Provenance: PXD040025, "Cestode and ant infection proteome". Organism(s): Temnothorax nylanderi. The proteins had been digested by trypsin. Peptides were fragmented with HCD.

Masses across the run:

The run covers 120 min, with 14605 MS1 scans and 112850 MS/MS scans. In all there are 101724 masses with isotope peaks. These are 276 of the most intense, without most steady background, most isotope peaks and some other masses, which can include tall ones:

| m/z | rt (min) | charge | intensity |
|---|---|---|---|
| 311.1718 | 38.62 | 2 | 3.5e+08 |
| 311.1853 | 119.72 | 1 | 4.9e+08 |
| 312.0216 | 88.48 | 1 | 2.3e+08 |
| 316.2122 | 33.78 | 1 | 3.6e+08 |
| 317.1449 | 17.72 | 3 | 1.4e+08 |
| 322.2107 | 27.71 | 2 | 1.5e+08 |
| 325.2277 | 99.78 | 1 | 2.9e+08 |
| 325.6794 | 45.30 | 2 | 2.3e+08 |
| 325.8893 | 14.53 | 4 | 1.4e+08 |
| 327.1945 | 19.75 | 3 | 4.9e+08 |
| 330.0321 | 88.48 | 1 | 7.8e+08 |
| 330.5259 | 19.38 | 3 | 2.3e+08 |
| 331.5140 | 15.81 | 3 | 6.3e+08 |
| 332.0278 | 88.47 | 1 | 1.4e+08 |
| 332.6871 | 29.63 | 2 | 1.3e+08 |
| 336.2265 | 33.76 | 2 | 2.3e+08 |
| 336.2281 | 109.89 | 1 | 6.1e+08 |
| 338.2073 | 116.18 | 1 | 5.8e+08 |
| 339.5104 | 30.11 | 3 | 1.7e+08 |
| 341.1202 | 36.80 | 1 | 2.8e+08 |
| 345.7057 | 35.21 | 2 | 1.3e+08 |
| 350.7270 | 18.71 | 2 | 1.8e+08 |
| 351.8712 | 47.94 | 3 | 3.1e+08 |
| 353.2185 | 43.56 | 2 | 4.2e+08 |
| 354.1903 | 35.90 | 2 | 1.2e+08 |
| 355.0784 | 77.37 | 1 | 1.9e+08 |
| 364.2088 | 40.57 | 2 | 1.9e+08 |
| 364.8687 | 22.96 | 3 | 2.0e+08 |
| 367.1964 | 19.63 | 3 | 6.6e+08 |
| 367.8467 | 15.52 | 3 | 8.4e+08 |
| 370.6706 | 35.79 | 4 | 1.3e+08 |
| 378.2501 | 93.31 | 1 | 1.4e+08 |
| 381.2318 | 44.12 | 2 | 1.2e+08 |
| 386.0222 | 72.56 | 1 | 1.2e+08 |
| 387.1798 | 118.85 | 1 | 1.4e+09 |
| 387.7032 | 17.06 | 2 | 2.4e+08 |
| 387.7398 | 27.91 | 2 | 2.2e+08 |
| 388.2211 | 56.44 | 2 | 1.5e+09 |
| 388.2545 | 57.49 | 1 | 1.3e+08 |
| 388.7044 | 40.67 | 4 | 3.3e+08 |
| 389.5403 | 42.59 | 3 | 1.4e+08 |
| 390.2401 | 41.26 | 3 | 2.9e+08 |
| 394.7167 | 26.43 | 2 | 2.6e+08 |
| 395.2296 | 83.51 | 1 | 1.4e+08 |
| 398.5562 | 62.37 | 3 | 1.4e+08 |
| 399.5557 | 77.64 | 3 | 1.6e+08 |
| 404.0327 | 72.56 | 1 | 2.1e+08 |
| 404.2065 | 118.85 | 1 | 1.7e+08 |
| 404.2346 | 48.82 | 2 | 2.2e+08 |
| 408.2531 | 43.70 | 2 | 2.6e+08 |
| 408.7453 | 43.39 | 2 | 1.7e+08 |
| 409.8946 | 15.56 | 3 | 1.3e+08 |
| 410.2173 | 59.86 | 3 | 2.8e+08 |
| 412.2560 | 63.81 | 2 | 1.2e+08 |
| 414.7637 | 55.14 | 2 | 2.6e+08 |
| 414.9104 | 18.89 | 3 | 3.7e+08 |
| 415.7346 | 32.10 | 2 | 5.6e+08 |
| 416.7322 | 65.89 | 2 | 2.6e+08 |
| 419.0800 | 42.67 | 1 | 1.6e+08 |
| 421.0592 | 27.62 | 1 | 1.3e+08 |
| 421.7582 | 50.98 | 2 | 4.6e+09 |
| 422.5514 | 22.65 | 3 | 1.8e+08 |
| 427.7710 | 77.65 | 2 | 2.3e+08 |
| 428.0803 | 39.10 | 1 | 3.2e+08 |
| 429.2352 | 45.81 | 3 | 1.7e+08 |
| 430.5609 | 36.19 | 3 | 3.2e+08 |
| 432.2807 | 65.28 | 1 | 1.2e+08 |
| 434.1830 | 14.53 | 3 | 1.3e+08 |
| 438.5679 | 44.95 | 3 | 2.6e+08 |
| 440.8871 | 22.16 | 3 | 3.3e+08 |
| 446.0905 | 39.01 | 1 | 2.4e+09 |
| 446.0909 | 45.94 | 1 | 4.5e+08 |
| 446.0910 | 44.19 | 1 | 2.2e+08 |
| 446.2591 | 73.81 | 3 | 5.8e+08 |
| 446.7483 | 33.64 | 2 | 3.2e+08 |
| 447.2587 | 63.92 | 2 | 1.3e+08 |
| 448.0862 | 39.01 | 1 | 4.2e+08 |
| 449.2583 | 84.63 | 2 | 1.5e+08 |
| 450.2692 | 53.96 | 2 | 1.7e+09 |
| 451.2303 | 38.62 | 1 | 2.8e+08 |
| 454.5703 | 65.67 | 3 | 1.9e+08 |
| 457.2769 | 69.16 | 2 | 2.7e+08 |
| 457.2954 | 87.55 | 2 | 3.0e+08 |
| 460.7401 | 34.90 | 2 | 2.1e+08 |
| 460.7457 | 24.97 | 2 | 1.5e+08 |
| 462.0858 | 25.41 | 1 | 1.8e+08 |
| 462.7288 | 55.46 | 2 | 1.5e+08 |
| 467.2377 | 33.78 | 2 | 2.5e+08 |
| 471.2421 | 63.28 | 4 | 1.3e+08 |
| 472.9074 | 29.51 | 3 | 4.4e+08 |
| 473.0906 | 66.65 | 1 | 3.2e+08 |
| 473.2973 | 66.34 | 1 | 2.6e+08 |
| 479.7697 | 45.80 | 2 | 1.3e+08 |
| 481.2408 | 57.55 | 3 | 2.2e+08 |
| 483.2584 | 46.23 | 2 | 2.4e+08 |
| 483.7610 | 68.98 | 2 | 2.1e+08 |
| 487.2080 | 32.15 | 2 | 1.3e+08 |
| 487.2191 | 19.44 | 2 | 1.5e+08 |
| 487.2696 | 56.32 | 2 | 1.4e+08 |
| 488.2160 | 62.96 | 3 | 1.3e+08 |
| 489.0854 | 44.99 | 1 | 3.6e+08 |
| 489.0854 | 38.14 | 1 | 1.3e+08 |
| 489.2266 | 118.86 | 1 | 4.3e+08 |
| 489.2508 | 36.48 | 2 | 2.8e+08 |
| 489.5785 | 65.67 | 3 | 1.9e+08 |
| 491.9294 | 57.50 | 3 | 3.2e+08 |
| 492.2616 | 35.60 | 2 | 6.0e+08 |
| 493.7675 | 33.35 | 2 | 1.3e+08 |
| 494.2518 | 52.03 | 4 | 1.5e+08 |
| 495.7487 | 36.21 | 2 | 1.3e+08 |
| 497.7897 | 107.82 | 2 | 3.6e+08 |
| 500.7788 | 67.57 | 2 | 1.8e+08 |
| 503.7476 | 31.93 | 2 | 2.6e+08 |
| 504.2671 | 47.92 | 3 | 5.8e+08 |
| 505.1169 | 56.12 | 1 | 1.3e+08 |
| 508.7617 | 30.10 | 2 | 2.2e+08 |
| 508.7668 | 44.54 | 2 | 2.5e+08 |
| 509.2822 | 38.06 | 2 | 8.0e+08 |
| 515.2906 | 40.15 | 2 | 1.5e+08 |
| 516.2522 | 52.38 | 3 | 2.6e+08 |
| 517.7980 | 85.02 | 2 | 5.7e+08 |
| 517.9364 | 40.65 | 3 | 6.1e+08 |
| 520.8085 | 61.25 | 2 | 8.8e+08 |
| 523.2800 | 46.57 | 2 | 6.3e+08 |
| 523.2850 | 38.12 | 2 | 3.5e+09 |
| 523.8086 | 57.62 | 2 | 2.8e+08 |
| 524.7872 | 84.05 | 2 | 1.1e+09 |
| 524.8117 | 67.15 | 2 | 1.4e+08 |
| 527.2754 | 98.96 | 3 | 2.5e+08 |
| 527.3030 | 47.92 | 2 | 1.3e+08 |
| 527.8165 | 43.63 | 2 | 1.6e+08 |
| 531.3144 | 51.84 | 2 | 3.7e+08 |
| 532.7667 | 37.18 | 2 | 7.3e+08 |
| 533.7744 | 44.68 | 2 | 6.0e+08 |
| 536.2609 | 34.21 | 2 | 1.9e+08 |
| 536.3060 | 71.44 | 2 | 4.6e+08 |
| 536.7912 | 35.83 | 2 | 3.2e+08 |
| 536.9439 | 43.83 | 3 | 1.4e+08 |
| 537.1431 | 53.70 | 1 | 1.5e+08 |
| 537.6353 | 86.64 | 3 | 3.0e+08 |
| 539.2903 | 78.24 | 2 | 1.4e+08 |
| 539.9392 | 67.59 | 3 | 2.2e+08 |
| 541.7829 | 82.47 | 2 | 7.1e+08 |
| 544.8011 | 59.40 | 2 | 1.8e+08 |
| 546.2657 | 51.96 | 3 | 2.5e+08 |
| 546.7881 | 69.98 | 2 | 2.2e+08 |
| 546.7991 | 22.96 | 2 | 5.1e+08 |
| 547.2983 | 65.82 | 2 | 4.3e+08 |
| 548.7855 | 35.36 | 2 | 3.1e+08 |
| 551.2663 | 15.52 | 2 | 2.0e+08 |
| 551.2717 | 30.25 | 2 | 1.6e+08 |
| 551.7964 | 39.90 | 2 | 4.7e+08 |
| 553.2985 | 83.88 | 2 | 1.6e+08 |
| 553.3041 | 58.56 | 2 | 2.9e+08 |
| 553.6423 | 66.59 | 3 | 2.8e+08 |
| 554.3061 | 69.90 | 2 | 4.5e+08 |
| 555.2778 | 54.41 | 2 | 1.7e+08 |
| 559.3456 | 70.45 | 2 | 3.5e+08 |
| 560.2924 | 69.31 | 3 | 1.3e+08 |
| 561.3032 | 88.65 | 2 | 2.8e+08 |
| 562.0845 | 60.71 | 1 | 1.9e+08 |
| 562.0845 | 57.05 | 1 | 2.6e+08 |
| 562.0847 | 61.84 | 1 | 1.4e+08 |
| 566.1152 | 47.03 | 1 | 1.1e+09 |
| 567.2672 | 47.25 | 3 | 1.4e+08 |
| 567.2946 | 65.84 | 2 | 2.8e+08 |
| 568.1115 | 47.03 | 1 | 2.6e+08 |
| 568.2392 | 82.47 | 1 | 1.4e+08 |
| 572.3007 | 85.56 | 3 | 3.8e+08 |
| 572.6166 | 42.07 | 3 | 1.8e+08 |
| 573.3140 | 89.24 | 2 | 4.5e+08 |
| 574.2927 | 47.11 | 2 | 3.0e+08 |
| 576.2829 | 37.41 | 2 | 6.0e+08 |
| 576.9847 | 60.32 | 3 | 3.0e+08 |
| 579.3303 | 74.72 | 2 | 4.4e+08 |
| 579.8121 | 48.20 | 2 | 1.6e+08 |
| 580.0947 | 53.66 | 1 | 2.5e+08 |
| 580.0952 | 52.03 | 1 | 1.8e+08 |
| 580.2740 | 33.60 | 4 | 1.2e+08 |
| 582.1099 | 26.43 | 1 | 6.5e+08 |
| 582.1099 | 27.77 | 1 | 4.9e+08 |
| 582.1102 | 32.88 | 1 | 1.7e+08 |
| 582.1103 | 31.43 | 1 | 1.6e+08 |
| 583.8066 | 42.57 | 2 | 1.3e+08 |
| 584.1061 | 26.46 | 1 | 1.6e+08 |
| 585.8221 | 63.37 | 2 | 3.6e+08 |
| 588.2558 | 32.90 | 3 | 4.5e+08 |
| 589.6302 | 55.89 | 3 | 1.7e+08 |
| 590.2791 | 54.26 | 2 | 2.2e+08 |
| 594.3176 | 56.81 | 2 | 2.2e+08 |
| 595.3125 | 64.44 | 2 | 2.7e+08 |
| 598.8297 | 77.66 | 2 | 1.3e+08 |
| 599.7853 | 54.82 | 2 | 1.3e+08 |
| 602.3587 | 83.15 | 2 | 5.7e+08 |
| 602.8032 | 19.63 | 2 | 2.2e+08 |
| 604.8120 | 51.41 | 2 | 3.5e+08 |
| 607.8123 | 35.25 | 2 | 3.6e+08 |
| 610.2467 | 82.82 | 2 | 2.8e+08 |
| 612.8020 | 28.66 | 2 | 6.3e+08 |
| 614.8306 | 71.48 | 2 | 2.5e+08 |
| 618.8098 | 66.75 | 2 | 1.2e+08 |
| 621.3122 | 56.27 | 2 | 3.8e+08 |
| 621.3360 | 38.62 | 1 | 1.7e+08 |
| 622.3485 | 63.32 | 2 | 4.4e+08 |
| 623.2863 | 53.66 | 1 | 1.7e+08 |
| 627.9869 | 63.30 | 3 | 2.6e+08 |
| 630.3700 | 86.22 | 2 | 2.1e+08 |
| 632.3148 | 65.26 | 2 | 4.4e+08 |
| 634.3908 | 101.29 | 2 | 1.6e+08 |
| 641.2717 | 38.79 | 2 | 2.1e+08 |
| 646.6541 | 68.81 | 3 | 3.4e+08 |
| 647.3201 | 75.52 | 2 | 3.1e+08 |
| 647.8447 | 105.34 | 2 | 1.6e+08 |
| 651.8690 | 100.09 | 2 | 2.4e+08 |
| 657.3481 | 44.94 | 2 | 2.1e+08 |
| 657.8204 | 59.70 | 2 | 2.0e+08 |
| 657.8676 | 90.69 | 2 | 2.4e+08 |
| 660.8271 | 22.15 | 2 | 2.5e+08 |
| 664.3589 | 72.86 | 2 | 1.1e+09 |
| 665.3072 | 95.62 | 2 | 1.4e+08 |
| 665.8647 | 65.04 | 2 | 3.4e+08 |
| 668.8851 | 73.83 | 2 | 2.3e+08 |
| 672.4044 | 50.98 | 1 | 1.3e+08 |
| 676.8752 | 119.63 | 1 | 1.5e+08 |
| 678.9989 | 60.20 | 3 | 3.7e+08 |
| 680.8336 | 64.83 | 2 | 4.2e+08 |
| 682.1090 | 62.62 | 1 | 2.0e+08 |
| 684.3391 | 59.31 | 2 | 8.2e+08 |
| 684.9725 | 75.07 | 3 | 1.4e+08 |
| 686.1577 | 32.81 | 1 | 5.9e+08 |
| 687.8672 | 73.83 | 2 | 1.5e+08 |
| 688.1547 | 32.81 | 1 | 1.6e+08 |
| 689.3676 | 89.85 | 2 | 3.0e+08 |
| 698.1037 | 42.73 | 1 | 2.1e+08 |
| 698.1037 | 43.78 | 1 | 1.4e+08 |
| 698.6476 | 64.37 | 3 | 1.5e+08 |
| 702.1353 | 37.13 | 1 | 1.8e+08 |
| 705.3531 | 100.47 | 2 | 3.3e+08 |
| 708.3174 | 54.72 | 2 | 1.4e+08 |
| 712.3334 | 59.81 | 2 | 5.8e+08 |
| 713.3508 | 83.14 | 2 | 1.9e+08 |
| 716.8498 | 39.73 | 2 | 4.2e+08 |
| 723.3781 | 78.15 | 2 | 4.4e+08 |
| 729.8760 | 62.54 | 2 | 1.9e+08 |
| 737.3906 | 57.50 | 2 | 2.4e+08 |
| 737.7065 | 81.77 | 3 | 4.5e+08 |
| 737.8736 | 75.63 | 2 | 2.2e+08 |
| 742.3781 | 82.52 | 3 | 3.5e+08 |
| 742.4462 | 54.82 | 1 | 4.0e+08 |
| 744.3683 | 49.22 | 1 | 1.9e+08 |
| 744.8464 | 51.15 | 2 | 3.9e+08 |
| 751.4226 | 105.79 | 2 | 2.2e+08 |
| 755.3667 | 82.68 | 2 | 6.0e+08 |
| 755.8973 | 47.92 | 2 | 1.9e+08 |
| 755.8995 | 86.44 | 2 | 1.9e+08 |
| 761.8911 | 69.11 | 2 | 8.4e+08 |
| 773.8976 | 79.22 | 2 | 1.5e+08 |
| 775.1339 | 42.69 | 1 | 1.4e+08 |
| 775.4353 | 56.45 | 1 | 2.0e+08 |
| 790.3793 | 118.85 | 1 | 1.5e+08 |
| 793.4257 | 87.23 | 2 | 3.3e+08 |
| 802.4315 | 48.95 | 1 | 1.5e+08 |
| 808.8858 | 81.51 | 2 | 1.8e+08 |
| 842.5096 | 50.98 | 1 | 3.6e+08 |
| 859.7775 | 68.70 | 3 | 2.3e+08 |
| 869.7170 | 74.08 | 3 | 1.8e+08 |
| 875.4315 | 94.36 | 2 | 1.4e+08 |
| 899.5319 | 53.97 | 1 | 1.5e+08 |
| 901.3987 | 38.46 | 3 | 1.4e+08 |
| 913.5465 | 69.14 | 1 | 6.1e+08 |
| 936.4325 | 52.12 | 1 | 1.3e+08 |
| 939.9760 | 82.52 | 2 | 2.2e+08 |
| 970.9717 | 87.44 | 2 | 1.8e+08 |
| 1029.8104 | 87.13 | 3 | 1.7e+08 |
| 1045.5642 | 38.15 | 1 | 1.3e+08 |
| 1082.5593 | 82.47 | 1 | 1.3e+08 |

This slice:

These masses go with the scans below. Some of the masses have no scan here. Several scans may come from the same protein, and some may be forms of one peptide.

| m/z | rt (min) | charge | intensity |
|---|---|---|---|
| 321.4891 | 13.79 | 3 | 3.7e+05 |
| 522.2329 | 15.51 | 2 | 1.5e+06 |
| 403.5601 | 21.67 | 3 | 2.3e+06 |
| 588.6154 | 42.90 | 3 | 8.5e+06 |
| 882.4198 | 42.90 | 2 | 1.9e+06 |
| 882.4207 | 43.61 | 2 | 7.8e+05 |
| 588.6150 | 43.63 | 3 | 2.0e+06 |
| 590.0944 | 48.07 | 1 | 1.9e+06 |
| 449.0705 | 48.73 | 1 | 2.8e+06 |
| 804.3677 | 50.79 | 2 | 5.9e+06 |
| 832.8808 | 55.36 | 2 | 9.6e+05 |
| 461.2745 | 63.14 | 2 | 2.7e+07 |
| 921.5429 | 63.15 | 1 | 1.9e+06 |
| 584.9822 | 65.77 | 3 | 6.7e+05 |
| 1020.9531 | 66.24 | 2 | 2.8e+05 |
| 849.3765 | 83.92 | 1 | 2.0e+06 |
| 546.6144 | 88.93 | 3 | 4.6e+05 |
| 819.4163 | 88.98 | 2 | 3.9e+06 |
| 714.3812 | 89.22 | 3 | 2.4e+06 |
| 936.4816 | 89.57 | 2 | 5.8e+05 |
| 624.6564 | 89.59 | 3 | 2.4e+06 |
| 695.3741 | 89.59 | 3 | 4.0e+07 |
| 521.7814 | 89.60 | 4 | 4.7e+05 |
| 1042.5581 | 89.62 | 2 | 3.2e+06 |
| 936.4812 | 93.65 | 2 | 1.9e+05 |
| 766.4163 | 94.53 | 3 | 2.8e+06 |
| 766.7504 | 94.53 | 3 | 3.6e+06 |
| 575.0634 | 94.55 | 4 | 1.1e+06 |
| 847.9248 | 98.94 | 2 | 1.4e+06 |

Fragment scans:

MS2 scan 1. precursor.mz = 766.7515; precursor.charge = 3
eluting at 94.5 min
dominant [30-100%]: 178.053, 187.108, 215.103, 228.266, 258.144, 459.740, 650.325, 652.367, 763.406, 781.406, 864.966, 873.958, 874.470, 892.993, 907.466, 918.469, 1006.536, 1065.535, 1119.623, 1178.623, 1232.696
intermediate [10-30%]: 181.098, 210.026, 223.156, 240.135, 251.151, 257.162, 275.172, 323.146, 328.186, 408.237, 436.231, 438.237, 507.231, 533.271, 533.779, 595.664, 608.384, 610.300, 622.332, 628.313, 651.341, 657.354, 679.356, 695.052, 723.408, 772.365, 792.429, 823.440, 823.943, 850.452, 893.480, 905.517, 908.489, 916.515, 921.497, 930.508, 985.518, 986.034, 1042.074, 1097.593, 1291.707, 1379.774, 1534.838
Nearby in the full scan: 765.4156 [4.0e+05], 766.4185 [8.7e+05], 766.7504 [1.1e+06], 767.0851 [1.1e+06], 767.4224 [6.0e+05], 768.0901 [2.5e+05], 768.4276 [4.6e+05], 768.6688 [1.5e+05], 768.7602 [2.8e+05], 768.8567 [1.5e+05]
ID: DVIGQHISGVILFHETLYQK selected as M+1, probability 0.99
Source protein: Structure-specific endonuclease subunit SLX1 homolog (DBV15_02247, A0A4S2KTV7, Temnothorax longispinosus)
Fragment ions:
ion	m/z
a2	187.108
b2	215.103
internal HI-CO	223.156
internal HI	251.151
y2-H2O	257.162
y2-NH3	258.144
y2	275.172
internal GQH	323.146
b3	328.186
internal IGQH	436.231
y3	438.237
y7++	459.740
y8++	533.271
a6	622.332
b6	650.325
y5	652.367
y17+++	657.354
y18+++	695.052
b7	763.406
y6	781.406
b15++	823.440
b15++ M+1	823.943
b8	850.452
b16-H2O++	864.966
b16++	873.958
y15++	892.993
b9	907.466
y7	918.469
b17-H2O++	921.497
b17++	930.508
y17++	985.518
b10	1006.536
y18++	1042.074
y8	1065.535
b11	1119.623
y9	1178.623
b12	1232.696
y10	1291.707
b13	1379.774
y13	1534.838

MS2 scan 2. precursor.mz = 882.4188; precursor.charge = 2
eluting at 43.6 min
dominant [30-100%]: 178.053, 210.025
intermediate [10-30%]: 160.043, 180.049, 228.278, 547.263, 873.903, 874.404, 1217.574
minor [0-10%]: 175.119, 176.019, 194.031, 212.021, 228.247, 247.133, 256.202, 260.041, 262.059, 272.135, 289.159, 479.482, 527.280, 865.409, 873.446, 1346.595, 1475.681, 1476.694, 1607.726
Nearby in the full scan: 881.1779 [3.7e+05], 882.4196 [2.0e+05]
ID: RFQDINVENTEENR, probability 0.90
Source protein: Structure-specific endonuclease subunit SLX1 homolog (DBV15_02247, A0A4S2KTV7, Temnothorax longispinosus)
Fragment ions:
ion	m/z
y1	175.119
y2-NH3	272.135
y2	289.159
b4	547.263
b7	873.446
precursor-NH3++	873.903
precursor-NH3++ M+1	874.404
b10	1217.574
b12	1475.681
b12 M+1	1476.694
y13	1607.726

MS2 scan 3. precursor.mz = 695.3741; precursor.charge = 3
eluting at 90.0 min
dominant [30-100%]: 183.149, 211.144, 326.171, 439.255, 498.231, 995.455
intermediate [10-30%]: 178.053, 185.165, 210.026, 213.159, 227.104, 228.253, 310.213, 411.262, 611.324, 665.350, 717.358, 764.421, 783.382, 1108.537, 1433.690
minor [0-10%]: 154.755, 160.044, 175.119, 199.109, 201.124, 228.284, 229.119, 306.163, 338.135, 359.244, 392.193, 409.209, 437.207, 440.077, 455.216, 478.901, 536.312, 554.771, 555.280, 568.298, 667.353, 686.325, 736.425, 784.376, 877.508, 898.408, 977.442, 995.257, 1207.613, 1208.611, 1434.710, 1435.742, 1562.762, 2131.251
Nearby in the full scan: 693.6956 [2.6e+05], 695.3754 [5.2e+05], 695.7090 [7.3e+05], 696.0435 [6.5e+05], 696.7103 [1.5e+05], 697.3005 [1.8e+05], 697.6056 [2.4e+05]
ID: IVPIVEPEVIPDGDHDLAR, probability 0.99
Source protein: Structure-specific endonuclease subunit SLX1 homolog (DBV15_02247, A0A4S2KTV7, Temnothorax longispinosus)
Fragment ions:
ion	m/z
y1	175.119
internal PI-CO	183.149
a2	185.165
internal EP-CO	199.109
internal VE-CO	201.124
internal PI	211.144
b2	213.159
internal EP	227.104
internal VE	229.119
y5++	306.163
b3	310.213
internal VEP	326.171
y3	359.244
y7++	392.193
internal PIVE	439.255
internal VEPE	455.216
y9++	498.231
internal PIVEP	536.312
y10++	554.771
y5	611.324
internal PIVEPE	665.350
y13++	717.358
y7	783.382
b8	877.508
y8	898.408
y9-H2O	977.442
y9	995.455
y10	1108.537
y11	1207.613
y11 M+1	1208.611
y13	1433.690
y14	1562.762

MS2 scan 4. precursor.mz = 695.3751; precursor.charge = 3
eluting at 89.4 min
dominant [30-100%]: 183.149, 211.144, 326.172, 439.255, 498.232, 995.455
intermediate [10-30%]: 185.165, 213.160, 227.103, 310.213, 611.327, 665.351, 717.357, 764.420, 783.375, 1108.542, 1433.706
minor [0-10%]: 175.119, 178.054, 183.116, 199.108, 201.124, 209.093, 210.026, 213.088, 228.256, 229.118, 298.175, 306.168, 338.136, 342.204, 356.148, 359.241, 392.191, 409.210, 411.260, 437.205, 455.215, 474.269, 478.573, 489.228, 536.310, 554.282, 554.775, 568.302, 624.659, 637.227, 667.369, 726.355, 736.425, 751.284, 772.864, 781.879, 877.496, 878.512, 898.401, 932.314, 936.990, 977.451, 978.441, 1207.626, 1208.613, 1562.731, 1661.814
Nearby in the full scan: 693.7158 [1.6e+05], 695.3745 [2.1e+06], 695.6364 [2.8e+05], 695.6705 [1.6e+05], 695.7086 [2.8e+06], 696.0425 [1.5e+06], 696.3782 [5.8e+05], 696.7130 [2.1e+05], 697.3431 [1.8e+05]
The same precursor as scan 3. Shared peaks include scan 3's y7++, y8, y9, y9++, y10, y10++, y13 and y13++.
ID: IVPIVEPEVIPDGDHDLAR, probability 0.99
Source protein: Structure-specific endonuclease subunit SLX1 homolog (DBV15_02247, A0A4S2KTV7, Temnothorax longispinosus)
Fragment ions:
ion	m/z
y1	175.119
internal PI-CO	183.149
a2	185.165
internal EP-CO	199.108
internal VE-CO	201.124
internal EP-H2O	209.093
internal PI	211.144
internal PD	213.088
b2	213.160
internal EP	227.103
internal VE	229.118
y5++	306.168
b3	310.213
internal VEP	326.172
internal EPE-H2O	338.136
internal IVE	342.204
internal EPE	356.148
y3	359.241
y7++	392.191
internal PIVE	439.255
internal VEPE	455.215
y4	474.269
y9-H2O++	489.228
y9++	498.232
internal PIVEP	536.310
y10++	554.775
y5	611.327
y17+++	624.659
internal PDGDHD	637.227
internal PIVEPE	665.351
y13++	717.357
y6	726.355
y14++	781.879
y7	783.375
b8	877.496
y8	898.401
y9-H2O	977.451
y9	995.455
y10	1108.542
y13	1433.706
y15	1661.814

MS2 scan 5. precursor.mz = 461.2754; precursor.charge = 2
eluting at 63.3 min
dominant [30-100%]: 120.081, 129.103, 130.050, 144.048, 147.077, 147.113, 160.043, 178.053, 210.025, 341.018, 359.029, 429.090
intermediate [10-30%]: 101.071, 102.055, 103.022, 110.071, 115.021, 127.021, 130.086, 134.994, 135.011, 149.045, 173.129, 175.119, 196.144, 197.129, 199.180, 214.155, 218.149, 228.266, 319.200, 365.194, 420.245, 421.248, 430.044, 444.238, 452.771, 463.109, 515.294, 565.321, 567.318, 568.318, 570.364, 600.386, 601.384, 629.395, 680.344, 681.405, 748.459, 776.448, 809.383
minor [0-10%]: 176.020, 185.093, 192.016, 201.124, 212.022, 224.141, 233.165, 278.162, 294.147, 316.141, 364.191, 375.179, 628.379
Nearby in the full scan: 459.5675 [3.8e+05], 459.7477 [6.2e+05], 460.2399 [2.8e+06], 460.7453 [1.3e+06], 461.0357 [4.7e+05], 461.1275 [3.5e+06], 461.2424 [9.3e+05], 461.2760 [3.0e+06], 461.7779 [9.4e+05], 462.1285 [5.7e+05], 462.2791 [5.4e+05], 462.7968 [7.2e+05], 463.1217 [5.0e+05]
ID: QLLFTTAK, probability 0.99
Source protein: Structure-specific endonuclease subunit SLX1 homolog (DBV15_02247, A0A4S2KTV7, Temnothorax longispinosus)
Fragment ions:
ion	m/z
a1	101.071
F immonium	120.081
y1-H2O	129.103
y1-NH3	130.086
y1	147.113
y2-NH3	201.124
a2	214.155
y2	218.149
b2-H2O	224.141
y3	319.200
y4	420.245
y5	567.318
y7-NH3	776.448

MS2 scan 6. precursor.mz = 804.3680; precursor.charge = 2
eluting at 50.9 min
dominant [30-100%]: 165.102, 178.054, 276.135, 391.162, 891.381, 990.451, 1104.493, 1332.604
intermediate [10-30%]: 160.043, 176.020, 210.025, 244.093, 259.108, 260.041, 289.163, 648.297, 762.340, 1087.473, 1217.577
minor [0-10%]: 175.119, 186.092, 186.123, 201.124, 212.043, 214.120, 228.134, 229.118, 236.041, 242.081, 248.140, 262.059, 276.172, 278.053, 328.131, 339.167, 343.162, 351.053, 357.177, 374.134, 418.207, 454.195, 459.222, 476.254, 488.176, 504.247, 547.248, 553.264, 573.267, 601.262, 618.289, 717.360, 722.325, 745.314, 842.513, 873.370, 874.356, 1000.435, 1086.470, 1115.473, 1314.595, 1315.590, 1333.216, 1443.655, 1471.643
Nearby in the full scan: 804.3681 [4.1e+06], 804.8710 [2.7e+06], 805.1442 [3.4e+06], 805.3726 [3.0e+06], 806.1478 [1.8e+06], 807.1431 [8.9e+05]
Against scan 2, this peptide measures about 156.10 Da lighter. Recurring here: that scan's y1 and y2. Shifted by that mass: scan 2's b4 to 391.162 (b3 here), b7 to 717.360 (b6 here).
ID: FQDINVENTEENR, probability 0.99
Source protein: Structure-specific endonuclease subunit SLX1 homolog (DBV15_02247, A0A4S2KTV7, Temnothorax longispinosus)
Fragment ions:
ion	m/z
y1	175.119
internal NV-CO	186.123
internal DI-CO	201.124
internal NV	214.120
internal IN	228.134
internal DI	229.118
internal QD	244.093
a2	248.140
b2-NH3	259.108
b2	276.135
y2	289.163
internal DIN	343.162
internal QDI	357.177
b3-NH3	374.134
b3	391.162
y3	418.207
a4	476.254
b4	504.247
y4	547.248
b5-NH3	601.262
b5	618.289
y5	648.297
b6	717.360
y12-NH3++	722.325
y6-NH3	745.314
y6	762.340
y7-H2O	873.370
y7-NH3	874.356
y7	891.381
y8	990.451
y9-NH3	1087.473
y9	1104.493
y10	1217.577
y11-H2O	1314.595
y11-NH3	1315.590
y11	1332.604

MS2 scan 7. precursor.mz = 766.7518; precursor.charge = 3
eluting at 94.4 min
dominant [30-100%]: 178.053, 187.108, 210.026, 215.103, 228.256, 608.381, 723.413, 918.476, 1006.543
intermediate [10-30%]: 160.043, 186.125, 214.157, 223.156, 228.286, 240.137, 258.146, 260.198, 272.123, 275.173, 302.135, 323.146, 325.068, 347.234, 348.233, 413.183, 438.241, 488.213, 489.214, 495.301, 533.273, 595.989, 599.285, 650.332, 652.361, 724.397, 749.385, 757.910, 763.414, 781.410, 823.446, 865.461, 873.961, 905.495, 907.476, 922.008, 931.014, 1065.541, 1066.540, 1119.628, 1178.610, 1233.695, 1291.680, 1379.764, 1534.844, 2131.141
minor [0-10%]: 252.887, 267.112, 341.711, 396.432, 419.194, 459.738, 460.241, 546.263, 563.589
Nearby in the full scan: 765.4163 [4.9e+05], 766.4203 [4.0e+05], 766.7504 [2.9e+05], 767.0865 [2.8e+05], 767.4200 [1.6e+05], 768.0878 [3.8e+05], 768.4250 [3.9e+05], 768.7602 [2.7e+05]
ID: DVIGQHISGVILFHETLYQK selected as M+1, probability 0.99
Source protein: Structure-specific endonuclease subunit SLX1 homolog (DBV15_02247, A0A4S2KTV7, Temnothorax longispinosus)
Fragment ions:
ion	m/z
a2	187.108
b2	215.103
y2-NH3	258.146
internal HE	267.112
y2	275.173
internal GQH	323.146
y3	438.241
y7++	459.738
y7++ M+1	460.241
y8++	533.273
b6	650.332
y5	652.361
y12++	724.397
b7	763.414
y6	781.410
b15++	823.446
b16-NH3++	865.461
b16++	873.961
b9	907.476
y7	918.476
b17-NH3++	922.008
b10	1006.543
y8	1065.541
y8 M+1	1066.540
b11	1119.628
y9	1178.610
y10	1291.680
b13	1379.764
y13	1534.844

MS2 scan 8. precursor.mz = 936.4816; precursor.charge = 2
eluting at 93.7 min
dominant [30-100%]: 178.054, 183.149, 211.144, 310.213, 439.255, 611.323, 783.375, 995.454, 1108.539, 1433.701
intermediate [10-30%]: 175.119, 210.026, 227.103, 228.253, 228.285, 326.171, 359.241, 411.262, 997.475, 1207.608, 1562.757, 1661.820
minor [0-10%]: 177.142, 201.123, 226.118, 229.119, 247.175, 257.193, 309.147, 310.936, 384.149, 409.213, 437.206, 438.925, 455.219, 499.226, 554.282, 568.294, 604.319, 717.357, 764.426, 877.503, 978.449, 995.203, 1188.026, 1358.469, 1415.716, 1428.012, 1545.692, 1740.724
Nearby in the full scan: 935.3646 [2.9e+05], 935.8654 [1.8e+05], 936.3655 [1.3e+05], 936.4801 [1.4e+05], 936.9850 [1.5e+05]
Compared with scan 3, the neutral mass is about 212.15 Da lighter. Shared peaks include that scan's y5, y7, y9, y10, y11, y13, y13++ and y14.
ID: PIVEPEVIPDGDHDLAR, probability 0.99
Source protein: Structure-specific endonuclease subunit SLX1 homolog (DBV15_02247, A0A4S2KTV7, Temnothorax longispinosus)
Fragment ions:
ion	m/z
y1	175.119
a2	183.149
internal VE-CO	201.123
b2	211.144
internal EP	227.103
internal VE	229.119
b3	310.213
internal VEP	326.171
y3	359.241
a4	411.262
b4	439.255
y5	611.323
y13++	717.357
b7	764.426
y7	783.375
b8	877.503
y9	995.454
y10	1108.539
y11	1207.608
y13	1433.701
y14	1562.757
y15	1661.820

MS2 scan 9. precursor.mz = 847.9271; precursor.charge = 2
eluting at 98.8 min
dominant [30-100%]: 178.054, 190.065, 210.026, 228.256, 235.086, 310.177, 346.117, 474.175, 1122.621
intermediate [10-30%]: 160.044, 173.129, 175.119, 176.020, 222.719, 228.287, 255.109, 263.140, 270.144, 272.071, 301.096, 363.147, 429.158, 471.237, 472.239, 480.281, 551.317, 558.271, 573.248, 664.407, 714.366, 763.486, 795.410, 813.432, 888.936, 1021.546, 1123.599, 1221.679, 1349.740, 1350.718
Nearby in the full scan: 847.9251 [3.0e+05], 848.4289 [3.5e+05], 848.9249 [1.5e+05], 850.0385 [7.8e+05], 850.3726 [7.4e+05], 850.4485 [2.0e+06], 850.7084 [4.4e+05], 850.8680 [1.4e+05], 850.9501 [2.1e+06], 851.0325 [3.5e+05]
ID: (cam)-C(cam)QQVTEEVLAAVYK, probability 0.75
Source protein: Structure-specific endonuclease subunit SLX1 homolog (DBV15_02247, A0A4S2KTV7, Temnothorax longispinosus), if the peptide is right
Fragment ions:
ion	m/z
a1	190.065
internal VY	263.140
y2	310.177
b2	346.117
b3	474.175
y4	480.281
y5	551.317
b4	573.248
y6	664.407
y7	763.486
y9	1021.546
y10	1122.621
y11	1221.679
y12	1349.740

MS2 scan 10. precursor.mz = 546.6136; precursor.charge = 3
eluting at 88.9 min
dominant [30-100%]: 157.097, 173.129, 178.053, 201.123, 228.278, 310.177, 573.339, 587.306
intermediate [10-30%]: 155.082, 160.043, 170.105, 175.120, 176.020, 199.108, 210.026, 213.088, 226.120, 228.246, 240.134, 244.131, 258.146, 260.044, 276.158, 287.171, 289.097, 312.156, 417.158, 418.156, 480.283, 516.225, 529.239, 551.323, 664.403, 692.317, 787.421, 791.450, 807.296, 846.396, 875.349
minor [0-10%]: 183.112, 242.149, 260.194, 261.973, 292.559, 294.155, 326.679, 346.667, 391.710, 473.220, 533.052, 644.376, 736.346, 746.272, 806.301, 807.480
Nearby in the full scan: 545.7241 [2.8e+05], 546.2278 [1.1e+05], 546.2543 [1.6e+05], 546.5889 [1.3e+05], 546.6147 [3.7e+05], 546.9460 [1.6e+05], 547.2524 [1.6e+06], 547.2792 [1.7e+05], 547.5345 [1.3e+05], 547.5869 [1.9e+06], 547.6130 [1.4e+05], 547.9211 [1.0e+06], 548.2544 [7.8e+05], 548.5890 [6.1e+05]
ID: C(cam)QQVTEEVLAAVYK, probability 0.99
Source protein: Structure-specific endonuclease subunit SLX1 homolog (DBV15_02247, A0A4S2KTV7, Temnothorax longispinosus)
Fragment ions:
ion	m/z
b2	289.097
y2	310.177
b3	417.158
y4	480.283
b4	516.225
y5	551.323
y6	664.403
b7	875.349

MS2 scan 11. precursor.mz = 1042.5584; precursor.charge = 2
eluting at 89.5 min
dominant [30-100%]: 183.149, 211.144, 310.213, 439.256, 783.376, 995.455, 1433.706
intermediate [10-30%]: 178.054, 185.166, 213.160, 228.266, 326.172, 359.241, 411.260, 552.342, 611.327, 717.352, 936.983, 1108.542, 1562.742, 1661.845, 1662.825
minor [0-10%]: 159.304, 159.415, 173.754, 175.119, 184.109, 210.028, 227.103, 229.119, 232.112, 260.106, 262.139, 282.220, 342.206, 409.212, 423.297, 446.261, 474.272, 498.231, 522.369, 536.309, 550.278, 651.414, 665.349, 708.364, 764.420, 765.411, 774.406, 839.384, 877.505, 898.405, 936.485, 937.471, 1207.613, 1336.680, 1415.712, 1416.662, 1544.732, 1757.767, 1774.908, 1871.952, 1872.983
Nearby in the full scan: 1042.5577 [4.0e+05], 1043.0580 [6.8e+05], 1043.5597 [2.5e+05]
The same neutral mass as scan 4, in a different charge state and at about the same time. Recurring here: scan 4's y5, y7, y8, y9, y9++, y10, y13 and y13++.
ID: IVPIVEPEVIPDGDHDLAR, probability 0.99
Source protein: Structure-specific endonuclease subunit SLX1 homolog (DBV15_02247, A0A4S2KTV7, Temnothorax longispinosus)
Fragment ions:
ion	m/z
y1	175.119
internal PI-CO	183.149
a2	185.166
internal PI	211.144
b2	213.160
internal EP	227.103
internal VE	229.119
a3	282.220
b3	310.213
internal VEP	326.172
internal IVE	342.206
y3	359.241
b4	423.297
internal PIVE	439.256
y4	474.272
y9++	498.231
b5	522.369
internal PIVEP	536.309
y5	611.327
b6	651.414
internal PIVEPE	665.349
y13++	717.352
y7	783.376
b8	877.505
y8	898.405
y17++	936.485
y17++ M+1	936.983
y9	995.455
y10	1108.542
y11	1207.613
y13	1433.706
y14-H2O	1544.732
y14	1562.742
y16	1774.908
y17	1871.952

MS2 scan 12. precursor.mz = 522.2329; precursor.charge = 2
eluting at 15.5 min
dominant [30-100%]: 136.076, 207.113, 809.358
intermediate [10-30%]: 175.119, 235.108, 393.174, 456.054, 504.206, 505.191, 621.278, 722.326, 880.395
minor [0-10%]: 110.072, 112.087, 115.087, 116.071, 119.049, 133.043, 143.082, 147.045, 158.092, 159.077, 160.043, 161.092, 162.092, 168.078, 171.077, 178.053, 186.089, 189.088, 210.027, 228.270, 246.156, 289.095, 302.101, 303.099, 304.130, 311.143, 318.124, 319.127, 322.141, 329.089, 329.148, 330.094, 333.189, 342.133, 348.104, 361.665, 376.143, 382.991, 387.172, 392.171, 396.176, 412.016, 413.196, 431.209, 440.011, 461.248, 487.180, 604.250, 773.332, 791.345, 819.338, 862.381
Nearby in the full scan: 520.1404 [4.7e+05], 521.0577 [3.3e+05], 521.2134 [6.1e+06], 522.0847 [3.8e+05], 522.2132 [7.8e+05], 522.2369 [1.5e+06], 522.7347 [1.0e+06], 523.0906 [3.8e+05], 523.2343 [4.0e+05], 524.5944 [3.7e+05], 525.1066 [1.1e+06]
ID: YASTC(cam)QSAR, probability 0.99
Source protein: Structure-specific endonuclease subunit SLX1 homolog (DBV15_02247, A0A4S2KTV7, Temnothorax longispinosus)
Fragment ions:
ion	m/z
R-NH3 immonium	112.087
C(cam) immonium	133.043
Y immonium	136.076
y1-NH3	158.092
internal AS	159.077
internal ST-CO	161.092
internal ST-H2O	171.077
y1	175.119
internal ST	189.088
a2	207.113
b2	235.108
y2	246.156
internal C(cam)Q	289.095
b3-H2O	304.130
y5++	311.143
b3	322.141
y3	333.189
y6++	361.665
y7-H2O++	396.176
y4	461.248
y5-NH3	604.250
y5	621.278
y6	722.326
y7-H2O	791.345
y7	809.358
y8-H2O	862.381
y8	880.395

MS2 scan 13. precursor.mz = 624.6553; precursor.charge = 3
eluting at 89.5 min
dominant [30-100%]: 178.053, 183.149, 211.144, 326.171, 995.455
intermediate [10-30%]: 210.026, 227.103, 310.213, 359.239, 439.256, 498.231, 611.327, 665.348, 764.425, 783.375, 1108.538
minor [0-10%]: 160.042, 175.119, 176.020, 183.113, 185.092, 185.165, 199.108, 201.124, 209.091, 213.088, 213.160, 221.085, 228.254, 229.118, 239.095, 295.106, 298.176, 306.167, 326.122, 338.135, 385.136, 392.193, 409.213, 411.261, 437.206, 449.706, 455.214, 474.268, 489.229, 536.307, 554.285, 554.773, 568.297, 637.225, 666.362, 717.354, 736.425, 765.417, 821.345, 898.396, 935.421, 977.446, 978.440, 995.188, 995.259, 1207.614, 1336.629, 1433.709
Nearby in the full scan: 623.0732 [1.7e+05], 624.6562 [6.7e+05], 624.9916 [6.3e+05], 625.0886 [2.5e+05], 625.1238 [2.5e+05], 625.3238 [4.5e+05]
The same neutral mass as scan 8, at another charge, but 4 min earlier. Shared peaks include scan 8's y3, y5, y7, y9, y10, y11, y13 and y13++.
ID: PIVEPEVIPDGDHDLAR, probability 0.99
Source protein: Structure-specific endonuclease subunit SLX1 homolog (DBV15_02247, A0A4S2KTV7, Temnothorax longispinosus)
Fragment ions:
ion	m/z
y1	175.119
a2	183.149
internal PD-CO	185.092
internal IV-CO	185.165
internal EP-CO	199.108
internal VE-CO	201.124
internal EP-H2O	209.091
b2	211.144
internal PD	213.088
internal IV	213.160
internal EP	227.103
internal VE	229.118
y5++	306.167
b3	310.213
internal VEP	326.171
y3	359.239
internal PDGD	385.136
y7++	392.193
a4	411.261
b4	439.256
y8++	449.706
internal VEPE	455.214
y4	474.268
y9-H2O++	489.229
y9++	498.231
b5	536.307
y10++	554.773
y5	611.327
internal PDGDHD	637.225
b6	665.348
y13++	717.354
a7	736.425
b7	764.425
y7	783.375
y8	898.396
y9-H2O	977.446
y9	995.455
y10	1108.538
y11	1207.614
y13	1433.709

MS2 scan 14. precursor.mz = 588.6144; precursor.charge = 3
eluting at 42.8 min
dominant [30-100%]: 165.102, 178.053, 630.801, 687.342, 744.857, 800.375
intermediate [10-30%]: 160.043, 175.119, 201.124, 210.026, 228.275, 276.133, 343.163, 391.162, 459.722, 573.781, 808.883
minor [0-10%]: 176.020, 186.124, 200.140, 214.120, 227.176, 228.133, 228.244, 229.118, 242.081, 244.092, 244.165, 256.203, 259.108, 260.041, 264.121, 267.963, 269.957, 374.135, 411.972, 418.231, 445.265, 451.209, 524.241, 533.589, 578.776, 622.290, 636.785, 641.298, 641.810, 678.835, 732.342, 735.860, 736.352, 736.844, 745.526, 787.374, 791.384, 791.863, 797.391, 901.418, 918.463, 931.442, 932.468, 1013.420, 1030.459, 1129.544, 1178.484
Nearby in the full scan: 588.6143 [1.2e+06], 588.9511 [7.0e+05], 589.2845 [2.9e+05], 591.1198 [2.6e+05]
Relative to scan 6, this peptide measures about 156.10 Da heavier. Shared peaks include scan 6's b2, b3 and y1. Shifted by that mass: scan 6's y2 to 445.265 (y3 here).
ID: FQDINVENTEENRR, probability 0.99
Source protein: Structure-specific endonuclease subunit SLX1 homolog (DBV15_02247, A0A4S2KTV7, Temnothorax longispinosus)
Fragment ions:
ion	m/z
y1	175.119
internal NV-CO	186.124
internal IN-CO	200.140
internal DI-CO	201.124
internal NV	214.120
internal IN	228.133
internal DI	229.118
internal QD	244.092
b2-NH3	259.108
b2	276.133
internal DIN	343.163
b3-NH3	374.135
b3	391.162
y3	445.265
y7-NH3++	451.209
y7++	459.722
y8++	524.241
y9++	573.781
y10-NH3++	622.290
y10++	630.801
y11-NH3++	678.835
y11++	687.342
y12-H2O++	735.860
y12-NH3++	736.352
y12++	744.857
y6-NH3	787.374
y13-NH3++	800.375
y13++	808.883
y7-NH3	901.418
y8-NH3	1030.459

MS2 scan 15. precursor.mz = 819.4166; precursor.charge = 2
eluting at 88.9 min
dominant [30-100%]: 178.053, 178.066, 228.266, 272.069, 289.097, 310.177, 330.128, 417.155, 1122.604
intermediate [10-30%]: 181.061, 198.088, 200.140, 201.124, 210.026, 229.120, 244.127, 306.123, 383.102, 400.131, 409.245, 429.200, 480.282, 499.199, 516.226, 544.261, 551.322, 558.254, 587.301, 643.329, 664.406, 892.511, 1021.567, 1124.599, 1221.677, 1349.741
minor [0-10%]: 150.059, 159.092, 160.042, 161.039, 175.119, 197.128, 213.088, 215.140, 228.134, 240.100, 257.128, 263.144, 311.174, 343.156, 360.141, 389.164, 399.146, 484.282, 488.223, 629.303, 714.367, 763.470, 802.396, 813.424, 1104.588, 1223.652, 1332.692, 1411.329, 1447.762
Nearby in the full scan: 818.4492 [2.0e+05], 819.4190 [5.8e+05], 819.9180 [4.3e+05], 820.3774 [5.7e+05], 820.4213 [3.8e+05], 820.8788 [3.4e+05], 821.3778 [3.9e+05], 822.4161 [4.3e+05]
The same neutral mass as scan 10, in a different charge state and at about the same time. Recurring here: scan 10's b2, b3, b4, y2, y4, y5 and y6.
ID: C(cam)QQVTEEVLAAVYK, probability 0.99
Source protein: Structure-specific endonuclease subunit SLX1 homolog (DBV15_02247, A0A4S2KTV7, Temnothorax longispinosus)
Fragment ions:
ion	m/z
internal QV-CO	200.140
internal VT	201.124
internal QV	228.134
internal EV	229.120
b2-NH3	272.069
b2	289.097
y2	310.177
internal TEE	360.141
a3	389.164
b3-H2O	399.146
b3-NH3	400.131
y3	409.245
b3	417.155
y4	480.282
b4-NH3	499.199
b4	516.226
y5	551.322
y6	664.406
y7	763.470
y8	892.511
y9	1021.567
y10-H2O	1104.588
y10	1122.604
y11	1221.677
y12-NH3	1332.692
y12	1349.741

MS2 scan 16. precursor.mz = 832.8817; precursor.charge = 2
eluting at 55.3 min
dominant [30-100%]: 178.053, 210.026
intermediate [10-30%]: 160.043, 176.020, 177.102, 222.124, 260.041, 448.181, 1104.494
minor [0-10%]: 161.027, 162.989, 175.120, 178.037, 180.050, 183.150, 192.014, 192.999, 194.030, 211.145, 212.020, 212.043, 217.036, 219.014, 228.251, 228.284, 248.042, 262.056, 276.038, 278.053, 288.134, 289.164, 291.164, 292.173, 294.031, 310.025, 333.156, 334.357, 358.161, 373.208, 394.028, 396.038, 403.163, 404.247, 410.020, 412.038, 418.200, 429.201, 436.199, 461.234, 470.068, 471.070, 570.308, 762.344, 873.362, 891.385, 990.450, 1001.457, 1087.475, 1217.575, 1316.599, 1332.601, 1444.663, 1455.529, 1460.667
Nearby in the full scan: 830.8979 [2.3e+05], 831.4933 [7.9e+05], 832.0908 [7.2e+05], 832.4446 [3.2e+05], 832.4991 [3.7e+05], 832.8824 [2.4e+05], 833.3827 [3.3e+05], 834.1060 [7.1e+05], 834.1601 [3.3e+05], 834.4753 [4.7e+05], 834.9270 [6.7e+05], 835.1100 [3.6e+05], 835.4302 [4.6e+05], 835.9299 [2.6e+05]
Against scan 6, the neutral mass is about 57.03 Da heavier. The peaks in common include scan 6's y2, y3, y6, y7, y8, y9, y10 and y11. Shifted by that mass: that scan's b2 to 333.156, b3 to 448.181.
ID: (cam)-FQDINVENTEENR, probability 0.90
Source protein: Structure-specific endonuclease subunit SLX1 homolog (DBV15_02247, A0A4S2KTV7, Temnothorax longispinosus)
Fragment ions:
ion	m/z
y1	175.120
a1	177.102
y2	289.164
b2	333.156
y3	418.200
b3	448.181
y6	762.344
y7-H2O	873.362
y7	891.385
y8	990.450
y9-NH3	1087.475
y9	1104.494
y10	1217.575
y11	1332.601
y12	1460.667

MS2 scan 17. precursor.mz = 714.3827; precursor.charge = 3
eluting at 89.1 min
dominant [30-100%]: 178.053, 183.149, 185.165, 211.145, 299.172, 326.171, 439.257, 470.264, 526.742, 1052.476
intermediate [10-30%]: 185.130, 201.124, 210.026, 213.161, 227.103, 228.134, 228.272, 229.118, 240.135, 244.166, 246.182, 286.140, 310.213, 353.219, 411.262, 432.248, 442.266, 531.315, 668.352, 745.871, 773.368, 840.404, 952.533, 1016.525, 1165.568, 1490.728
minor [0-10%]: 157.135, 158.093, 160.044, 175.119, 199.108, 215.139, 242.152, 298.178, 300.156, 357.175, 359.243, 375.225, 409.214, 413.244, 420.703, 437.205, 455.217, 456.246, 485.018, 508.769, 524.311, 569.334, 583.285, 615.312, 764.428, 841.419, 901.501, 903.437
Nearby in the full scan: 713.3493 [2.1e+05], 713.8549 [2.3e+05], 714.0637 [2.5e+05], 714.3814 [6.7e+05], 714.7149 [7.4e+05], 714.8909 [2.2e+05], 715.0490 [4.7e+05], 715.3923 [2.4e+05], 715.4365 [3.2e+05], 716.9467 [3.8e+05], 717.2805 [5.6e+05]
Compared with scan 4, the neutral mass is about 57.02 Da heavier. Shared peaks include scan 4's b2, b3, y1 and y3. Shifted by that mass, divided by the ion's charge: scan 4's y5 to 668.352, y7 to 840.404, y7++ to 420.703, y9 to 1052.476, y9++ to 526.742.
ID: IVPIVEPEVIPDGDH(cam)DLAR, probability 0.65; else IVPIVEPEVIPDGDHD(cam)LAR, probability 0.10
Source protein: Structure-specific endonuclease subunit SLX1 homolog (DBV15_02247, A0A4S2KTV7, Temnothorax longispinosus), if the peptide is right
Fragment ions under the best match:
ion	m/z
y1-NH3	158.093
y1	175.119
a2	185.165
b2	213.161
internal DLA	300.156
b3	310.213
internal VEP	326.171
y3	359.243
y7++	420.703
internal PIVE	439.257
internal VEPE	455.217
y9++	526.742
y10++	583.285
y5	668.352
y13++	745.871
y7	840.404
y9	1052.476
y10	1165.568
y13	1490.728

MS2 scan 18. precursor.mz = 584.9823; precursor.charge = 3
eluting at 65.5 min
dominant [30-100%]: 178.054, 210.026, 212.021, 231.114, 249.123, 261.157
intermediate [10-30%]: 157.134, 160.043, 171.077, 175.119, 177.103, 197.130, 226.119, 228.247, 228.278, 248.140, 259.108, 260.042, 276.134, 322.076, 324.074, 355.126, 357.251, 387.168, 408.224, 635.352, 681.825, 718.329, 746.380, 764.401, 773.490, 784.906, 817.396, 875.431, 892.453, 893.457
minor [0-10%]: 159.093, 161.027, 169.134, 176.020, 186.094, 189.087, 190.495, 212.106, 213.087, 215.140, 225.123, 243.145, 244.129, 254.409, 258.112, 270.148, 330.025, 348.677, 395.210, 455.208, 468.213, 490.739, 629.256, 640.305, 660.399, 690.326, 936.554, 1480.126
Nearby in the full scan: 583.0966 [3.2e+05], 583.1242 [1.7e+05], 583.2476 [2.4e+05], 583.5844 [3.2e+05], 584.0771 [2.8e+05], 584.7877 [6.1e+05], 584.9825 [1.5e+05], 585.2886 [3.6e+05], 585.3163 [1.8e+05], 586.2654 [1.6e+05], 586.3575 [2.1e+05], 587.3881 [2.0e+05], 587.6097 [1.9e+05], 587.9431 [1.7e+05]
ID: ALSDHH(cam)VYLEGTLLK, probability 0.15; else ALSDH(cam)HVYLEGTLLK, probability 0.15; else (cam)-ALSDHHVYLEGTLLK, probability 0.05
Source protein: Structure-specific endonuclease subunit SLX1 homolog (DBV15_02247, A0A4S2KTV7, Temnothorax longispinosus), if the peptide is right
Fragment ions under the best match:
ion	m/z
a2	157.134
b8++	490.739
b11++	640.305
y6	660.399
b12-H2O++	681.825
b6	718.329
y7	773.490
y13++	784.906
b7	817.396
y8	936.554

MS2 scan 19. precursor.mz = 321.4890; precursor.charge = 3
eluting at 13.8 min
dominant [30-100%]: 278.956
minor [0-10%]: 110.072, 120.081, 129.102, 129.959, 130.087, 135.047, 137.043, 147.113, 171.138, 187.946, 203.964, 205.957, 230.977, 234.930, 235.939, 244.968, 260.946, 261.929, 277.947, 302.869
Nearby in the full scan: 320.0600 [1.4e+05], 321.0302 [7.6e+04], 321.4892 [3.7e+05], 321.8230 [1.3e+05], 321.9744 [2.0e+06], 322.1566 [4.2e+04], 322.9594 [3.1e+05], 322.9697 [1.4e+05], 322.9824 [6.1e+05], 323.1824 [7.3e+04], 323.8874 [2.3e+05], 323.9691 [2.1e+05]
ID: KDGC(cam)HFAK, probability 0.60
Source protein: Structure-specific endonuclease subunit SLX1 homolog (DBV15_02247, A0A4S2KTV7, Temnothorax longispinosus), if the peptide is right
Fragment ions:
ion	m/z
H immonium	110.072
F immonium	120.081
y1-H2O	129.102
y1-NH3	130.087
y1	147.113

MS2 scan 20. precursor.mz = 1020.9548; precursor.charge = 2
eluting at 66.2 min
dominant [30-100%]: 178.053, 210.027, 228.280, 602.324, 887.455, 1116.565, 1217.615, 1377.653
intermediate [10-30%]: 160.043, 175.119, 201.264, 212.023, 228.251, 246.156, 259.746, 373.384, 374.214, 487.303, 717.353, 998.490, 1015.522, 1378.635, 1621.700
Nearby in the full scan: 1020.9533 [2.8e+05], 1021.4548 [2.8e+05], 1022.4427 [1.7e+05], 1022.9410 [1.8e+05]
ID: FGTNDEC(cam)TTQGLDDLQAR, probability 0.99
Source protein: Structure-specific endonuclease subunit SLX1 homolog (DBV15_02247, A0A4S2KTV7, Temnothorax longispinosus)
Fragment ions:
ion	m/z
y1	175.119
y2	246.156
y3	374.214
y4	487.303
y5	602.324
y6	717.353
y8	887.455
y9-NH3	998.490
y9	1015.522
y10	1116.565
y11	1217.615
y12	1377.653
y14	1621.700

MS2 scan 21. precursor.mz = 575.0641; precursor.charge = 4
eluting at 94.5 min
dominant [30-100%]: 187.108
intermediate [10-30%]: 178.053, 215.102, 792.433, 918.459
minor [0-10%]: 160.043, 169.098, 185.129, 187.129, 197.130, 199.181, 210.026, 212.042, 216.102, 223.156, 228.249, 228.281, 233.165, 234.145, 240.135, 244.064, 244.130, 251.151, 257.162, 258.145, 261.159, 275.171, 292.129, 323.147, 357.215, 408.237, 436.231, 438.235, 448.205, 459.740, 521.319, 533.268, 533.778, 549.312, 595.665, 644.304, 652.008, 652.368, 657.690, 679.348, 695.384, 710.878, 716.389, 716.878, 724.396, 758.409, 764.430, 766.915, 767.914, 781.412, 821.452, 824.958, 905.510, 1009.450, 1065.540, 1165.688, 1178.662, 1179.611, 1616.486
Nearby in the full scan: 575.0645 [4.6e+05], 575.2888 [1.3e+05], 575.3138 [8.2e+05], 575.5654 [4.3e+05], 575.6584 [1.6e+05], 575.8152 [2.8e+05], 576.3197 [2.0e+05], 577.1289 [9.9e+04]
ID: DVIGQHISGVILFHETLYQK, probability 0.99
Source protein: Structure-specific endonuclease subunit SLX1 homolog (DBV15_02247, A0A4S2KTV7, Temnothorax longispinosus)
Fragment ions:
ion	m/z
a2	187.108
b2	215.102
internal HI-CO	223.156
internal LF-CO	233.165
internal SGV	244.130
internal HI	251.151
y2-H2O	257.162
y2-NH3	258.145
internal LF	261.159
y2	275.171
internal YQ	292.129
internal GQH	323.147
internal ISGV	357.215
internal IGQH	436.231
y3	438.235
y7++	459.740
y8++	533.268
y15+++	595.665
y5	652.368
y12++	724.396
y13++	767.914
y6	781.412
y7	918.459
y8	1065.540

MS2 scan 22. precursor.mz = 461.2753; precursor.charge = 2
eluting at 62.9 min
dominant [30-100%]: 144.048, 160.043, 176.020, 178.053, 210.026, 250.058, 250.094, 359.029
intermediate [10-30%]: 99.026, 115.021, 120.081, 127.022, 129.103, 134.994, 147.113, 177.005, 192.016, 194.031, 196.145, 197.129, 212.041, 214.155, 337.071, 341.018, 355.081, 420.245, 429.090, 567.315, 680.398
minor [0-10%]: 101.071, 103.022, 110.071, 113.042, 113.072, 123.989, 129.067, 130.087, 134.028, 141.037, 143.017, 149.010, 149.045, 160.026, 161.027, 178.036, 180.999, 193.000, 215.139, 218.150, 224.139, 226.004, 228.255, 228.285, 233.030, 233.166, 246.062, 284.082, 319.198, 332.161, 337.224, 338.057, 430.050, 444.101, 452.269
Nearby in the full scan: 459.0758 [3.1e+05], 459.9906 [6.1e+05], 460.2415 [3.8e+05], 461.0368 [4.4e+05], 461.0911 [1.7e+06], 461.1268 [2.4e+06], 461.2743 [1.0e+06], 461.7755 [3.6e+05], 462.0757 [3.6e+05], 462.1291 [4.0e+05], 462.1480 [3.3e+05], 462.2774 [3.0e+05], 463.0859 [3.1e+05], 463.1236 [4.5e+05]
The same precursor as scan 5 and at about the same time. Recurring here: that scan's y1, y2, y3, y4 and y5.
ID: QLLFTTAK, probability 0.90
Source protein: Structure-specific endonuclease subunit SLX1 homolog (DBV15_02247, A0A4S2KTV7, Temnothorax longispinosus)
Fragment ions:
ion	m/z
a1	101.071
F immonium	120.081
y1-H2O	129.103
y1-NH3	130.087
y1	147.113
a2	214.155
y2	218.150
b2-H2O	224.139
y3	319.198
b3-H2O	337.224
y4	420.245
precursor-H2O++	452.269
y5	567.315
y6	680.398

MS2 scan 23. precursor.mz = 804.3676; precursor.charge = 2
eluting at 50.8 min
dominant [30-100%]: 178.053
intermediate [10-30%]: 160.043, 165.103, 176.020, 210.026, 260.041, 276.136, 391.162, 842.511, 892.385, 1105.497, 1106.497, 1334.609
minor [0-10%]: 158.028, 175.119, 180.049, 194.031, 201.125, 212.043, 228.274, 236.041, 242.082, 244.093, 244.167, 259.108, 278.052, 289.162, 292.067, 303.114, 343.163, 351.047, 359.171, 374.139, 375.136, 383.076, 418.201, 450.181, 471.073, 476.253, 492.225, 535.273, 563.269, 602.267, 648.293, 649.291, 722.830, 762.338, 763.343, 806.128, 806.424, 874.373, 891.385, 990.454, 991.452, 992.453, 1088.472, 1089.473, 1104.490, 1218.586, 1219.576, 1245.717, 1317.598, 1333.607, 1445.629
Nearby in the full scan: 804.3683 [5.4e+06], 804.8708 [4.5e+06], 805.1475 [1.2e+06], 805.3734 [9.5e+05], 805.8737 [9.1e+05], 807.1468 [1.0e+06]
Same precursor as scan 6 and at about the same time. Recurring here: scan 6's y1, y2, y3, y5, y6, y7, y8 and y9.
ID: FQDINVENTEENR, probability 0.90
Source protein: Structure-specific endonuclease subunit SLX1 homolog (DBV15_02247, A0A4S2KTV7, Temnothorax longispinosus)
Fragment ions:
ion	m/z
y1	175.119
b2-NH3	259.108
b2	276.136
y2	289.162
b3-NH3	374.139
b3	391.162
y3	418.201
y5	648.293
y6	762.338
y7	891.385
y8	990.454
y9	1104.490

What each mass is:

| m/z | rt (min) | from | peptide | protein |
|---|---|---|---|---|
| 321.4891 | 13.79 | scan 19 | KDGC(cam)HFAK (uncertain) | Structure-specific endonuclease subunit SLX1 homolog (A0A4S2KTV7), if the peptide is right |
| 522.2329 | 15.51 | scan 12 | YASTC(cam)QSAR | Structure-specific endonuclease subunit SLX1 homolog (A0A4S2KTV7) |
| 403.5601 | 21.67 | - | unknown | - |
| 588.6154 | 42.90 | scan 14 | FQDINVENTEENRR | Structure-specific endonuclease subunit SLX1 homolog (A0A4S2KTV7) |
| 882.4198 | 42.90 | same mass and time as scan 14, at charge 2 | FQDINVENTEENRR | Structure-specific endonuclease subunit SLX1 homolog (A0A4S2KTV7) |
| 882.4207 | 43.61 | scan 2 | RFQDINVENTEENR | Structure-specific endonuclease subunit SLX1 homolog (A0A4S2KTV7) |
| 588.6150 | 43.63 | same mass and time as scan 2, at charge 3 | RFQDINVENTEENR | Structure-specific endonuclease subunit SLX1 homolog (A0A4S2KTV7) |
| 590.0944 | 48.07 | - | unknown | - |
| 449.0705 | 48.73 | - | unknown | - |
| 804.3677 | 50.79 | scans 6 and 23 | FQDINVENTEENR | Structure-specific endonuclease subunit SLX1 homolog (A0A4S2KTV7) |
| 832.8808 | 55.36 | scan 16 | (cam)-FQDINVENTEENR | Structure-specific endonuclease subunit SLX1 homolog (A0A4S2KTV7) |
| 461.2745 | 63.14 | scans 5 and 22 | QLLFTTAK | Structure-specific endonuclease subunit SLX1 homolog (A0A4S2KTV7) |
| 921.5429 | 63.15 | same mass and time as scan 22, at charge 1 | QLLFTTAK | Structure-specific endonuclease subunit SLX1 homolog (A0A4S2KTV7) |
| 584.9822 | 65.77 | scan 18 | ALSDHH(cam)VYLEGTLLK (only a guess) | Structure-specific endonuclease subunit SLX1 homolog (A0A4S2KTV7), if the peptide is right |
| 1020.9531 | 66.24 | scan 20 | FGTNDEC(cam)TTQGLDDLQAR | Structure-specific endonuclease subunit SLX1 homolog (A0A4S2KTV7) |
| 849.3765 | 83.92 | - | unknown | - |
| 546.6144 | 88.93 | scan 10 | C(cam)QQVTEEVLAAVYK | Structure-specific endonuclease subunit SLX1 homolog (A0A4S2KTV7) |
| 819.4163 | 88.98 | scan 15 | C(cam)QQVTEEVLAAVYK | Structure-specific endonuclease subunit SLX1 homolog (A0A4S2KTV7) |
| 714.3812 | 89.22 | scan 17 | IVPIVEPEVIPDGDH(cam)DLAR (uncertain) | Structure-specific endonuclease subunit SLX1 homolog (A0A4S2KTV7), if the peptide is right |
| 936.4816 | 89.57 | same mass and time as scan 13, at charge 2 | PIVEPEVIPDGDHDLAR | Structure-specific endonuclease subunit SLX1 homolog (A0A4S2KTV7) |
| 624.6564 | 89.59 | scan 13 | PIVEPEVIPDGDHDLAR | Structure-specific endonuclease subunit SLX1 homolog (A0A4S2KTV7) |
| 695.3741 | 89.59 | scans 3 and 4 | IVPIVEPEVIPDGDHDLAR | Structure-specific endonuclease subunit SLX1 homolog (A0A4S2KTV7) |
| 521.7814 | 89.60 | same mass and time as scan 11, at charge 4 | IVPIVEPEVIPDGDHDLAR | Structure-specific endonuclease subunit SLX1 homolog (A0A4S2KTV7) |
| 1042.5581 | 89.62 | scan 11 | IVPIVEPEVIPDGDHDLAR | Structure-specific endonuclease subunit SLX1 homolog (A0A4S2KTV7) |
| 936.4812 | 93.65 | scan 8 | PIVEPEVIPDGDHDLAR | Structure-specific endonuclease subunit SLX1 homolog (A0A4S2KTV7) |
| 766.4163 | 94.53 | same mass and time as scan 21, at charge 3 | DVIGQHISGVILFHETLYQK | Structure-specific endonuclease subunit SLX1 homolog (A0A4S2KTV7) |
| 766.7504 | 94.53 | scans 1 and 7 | DVIGQHISGVILFHETLYQK selected as M+1 | Structure-specific endonuclease subunit SLX1 homolog (A0A4S2KTV7) |
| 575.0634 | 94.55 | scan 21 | DVIGQHISGVILFHETLYQK | Structure-specific endonuclease subunit SLX1 homolog (A0A4S2KTV7) |
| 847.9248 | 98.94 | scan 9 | (cam)-C(cam)QQVTEEVLAAVYK (uncertain) | Structure-specific endonuclease subunit SLX1 homolog (A0A4S2KTV7), if the peptide is right |

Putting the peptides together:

- Scans 1, 2, 3, 4, 5, 6, 7, 8, 10, 11, 12, 13, 14, 15, 16, 20, 21, 22 and 23: 10 peptides of Structure-specific endonuclease subunit SLX1 homolog (DBV15_02247, A0A4S2KTV7, Temnothorax longispinosus). These scans cover residues 48-62, 66-93, 123-140 and 180-221 of its 653 residues. Scans 9, 17, 18 and 19 may belong here too.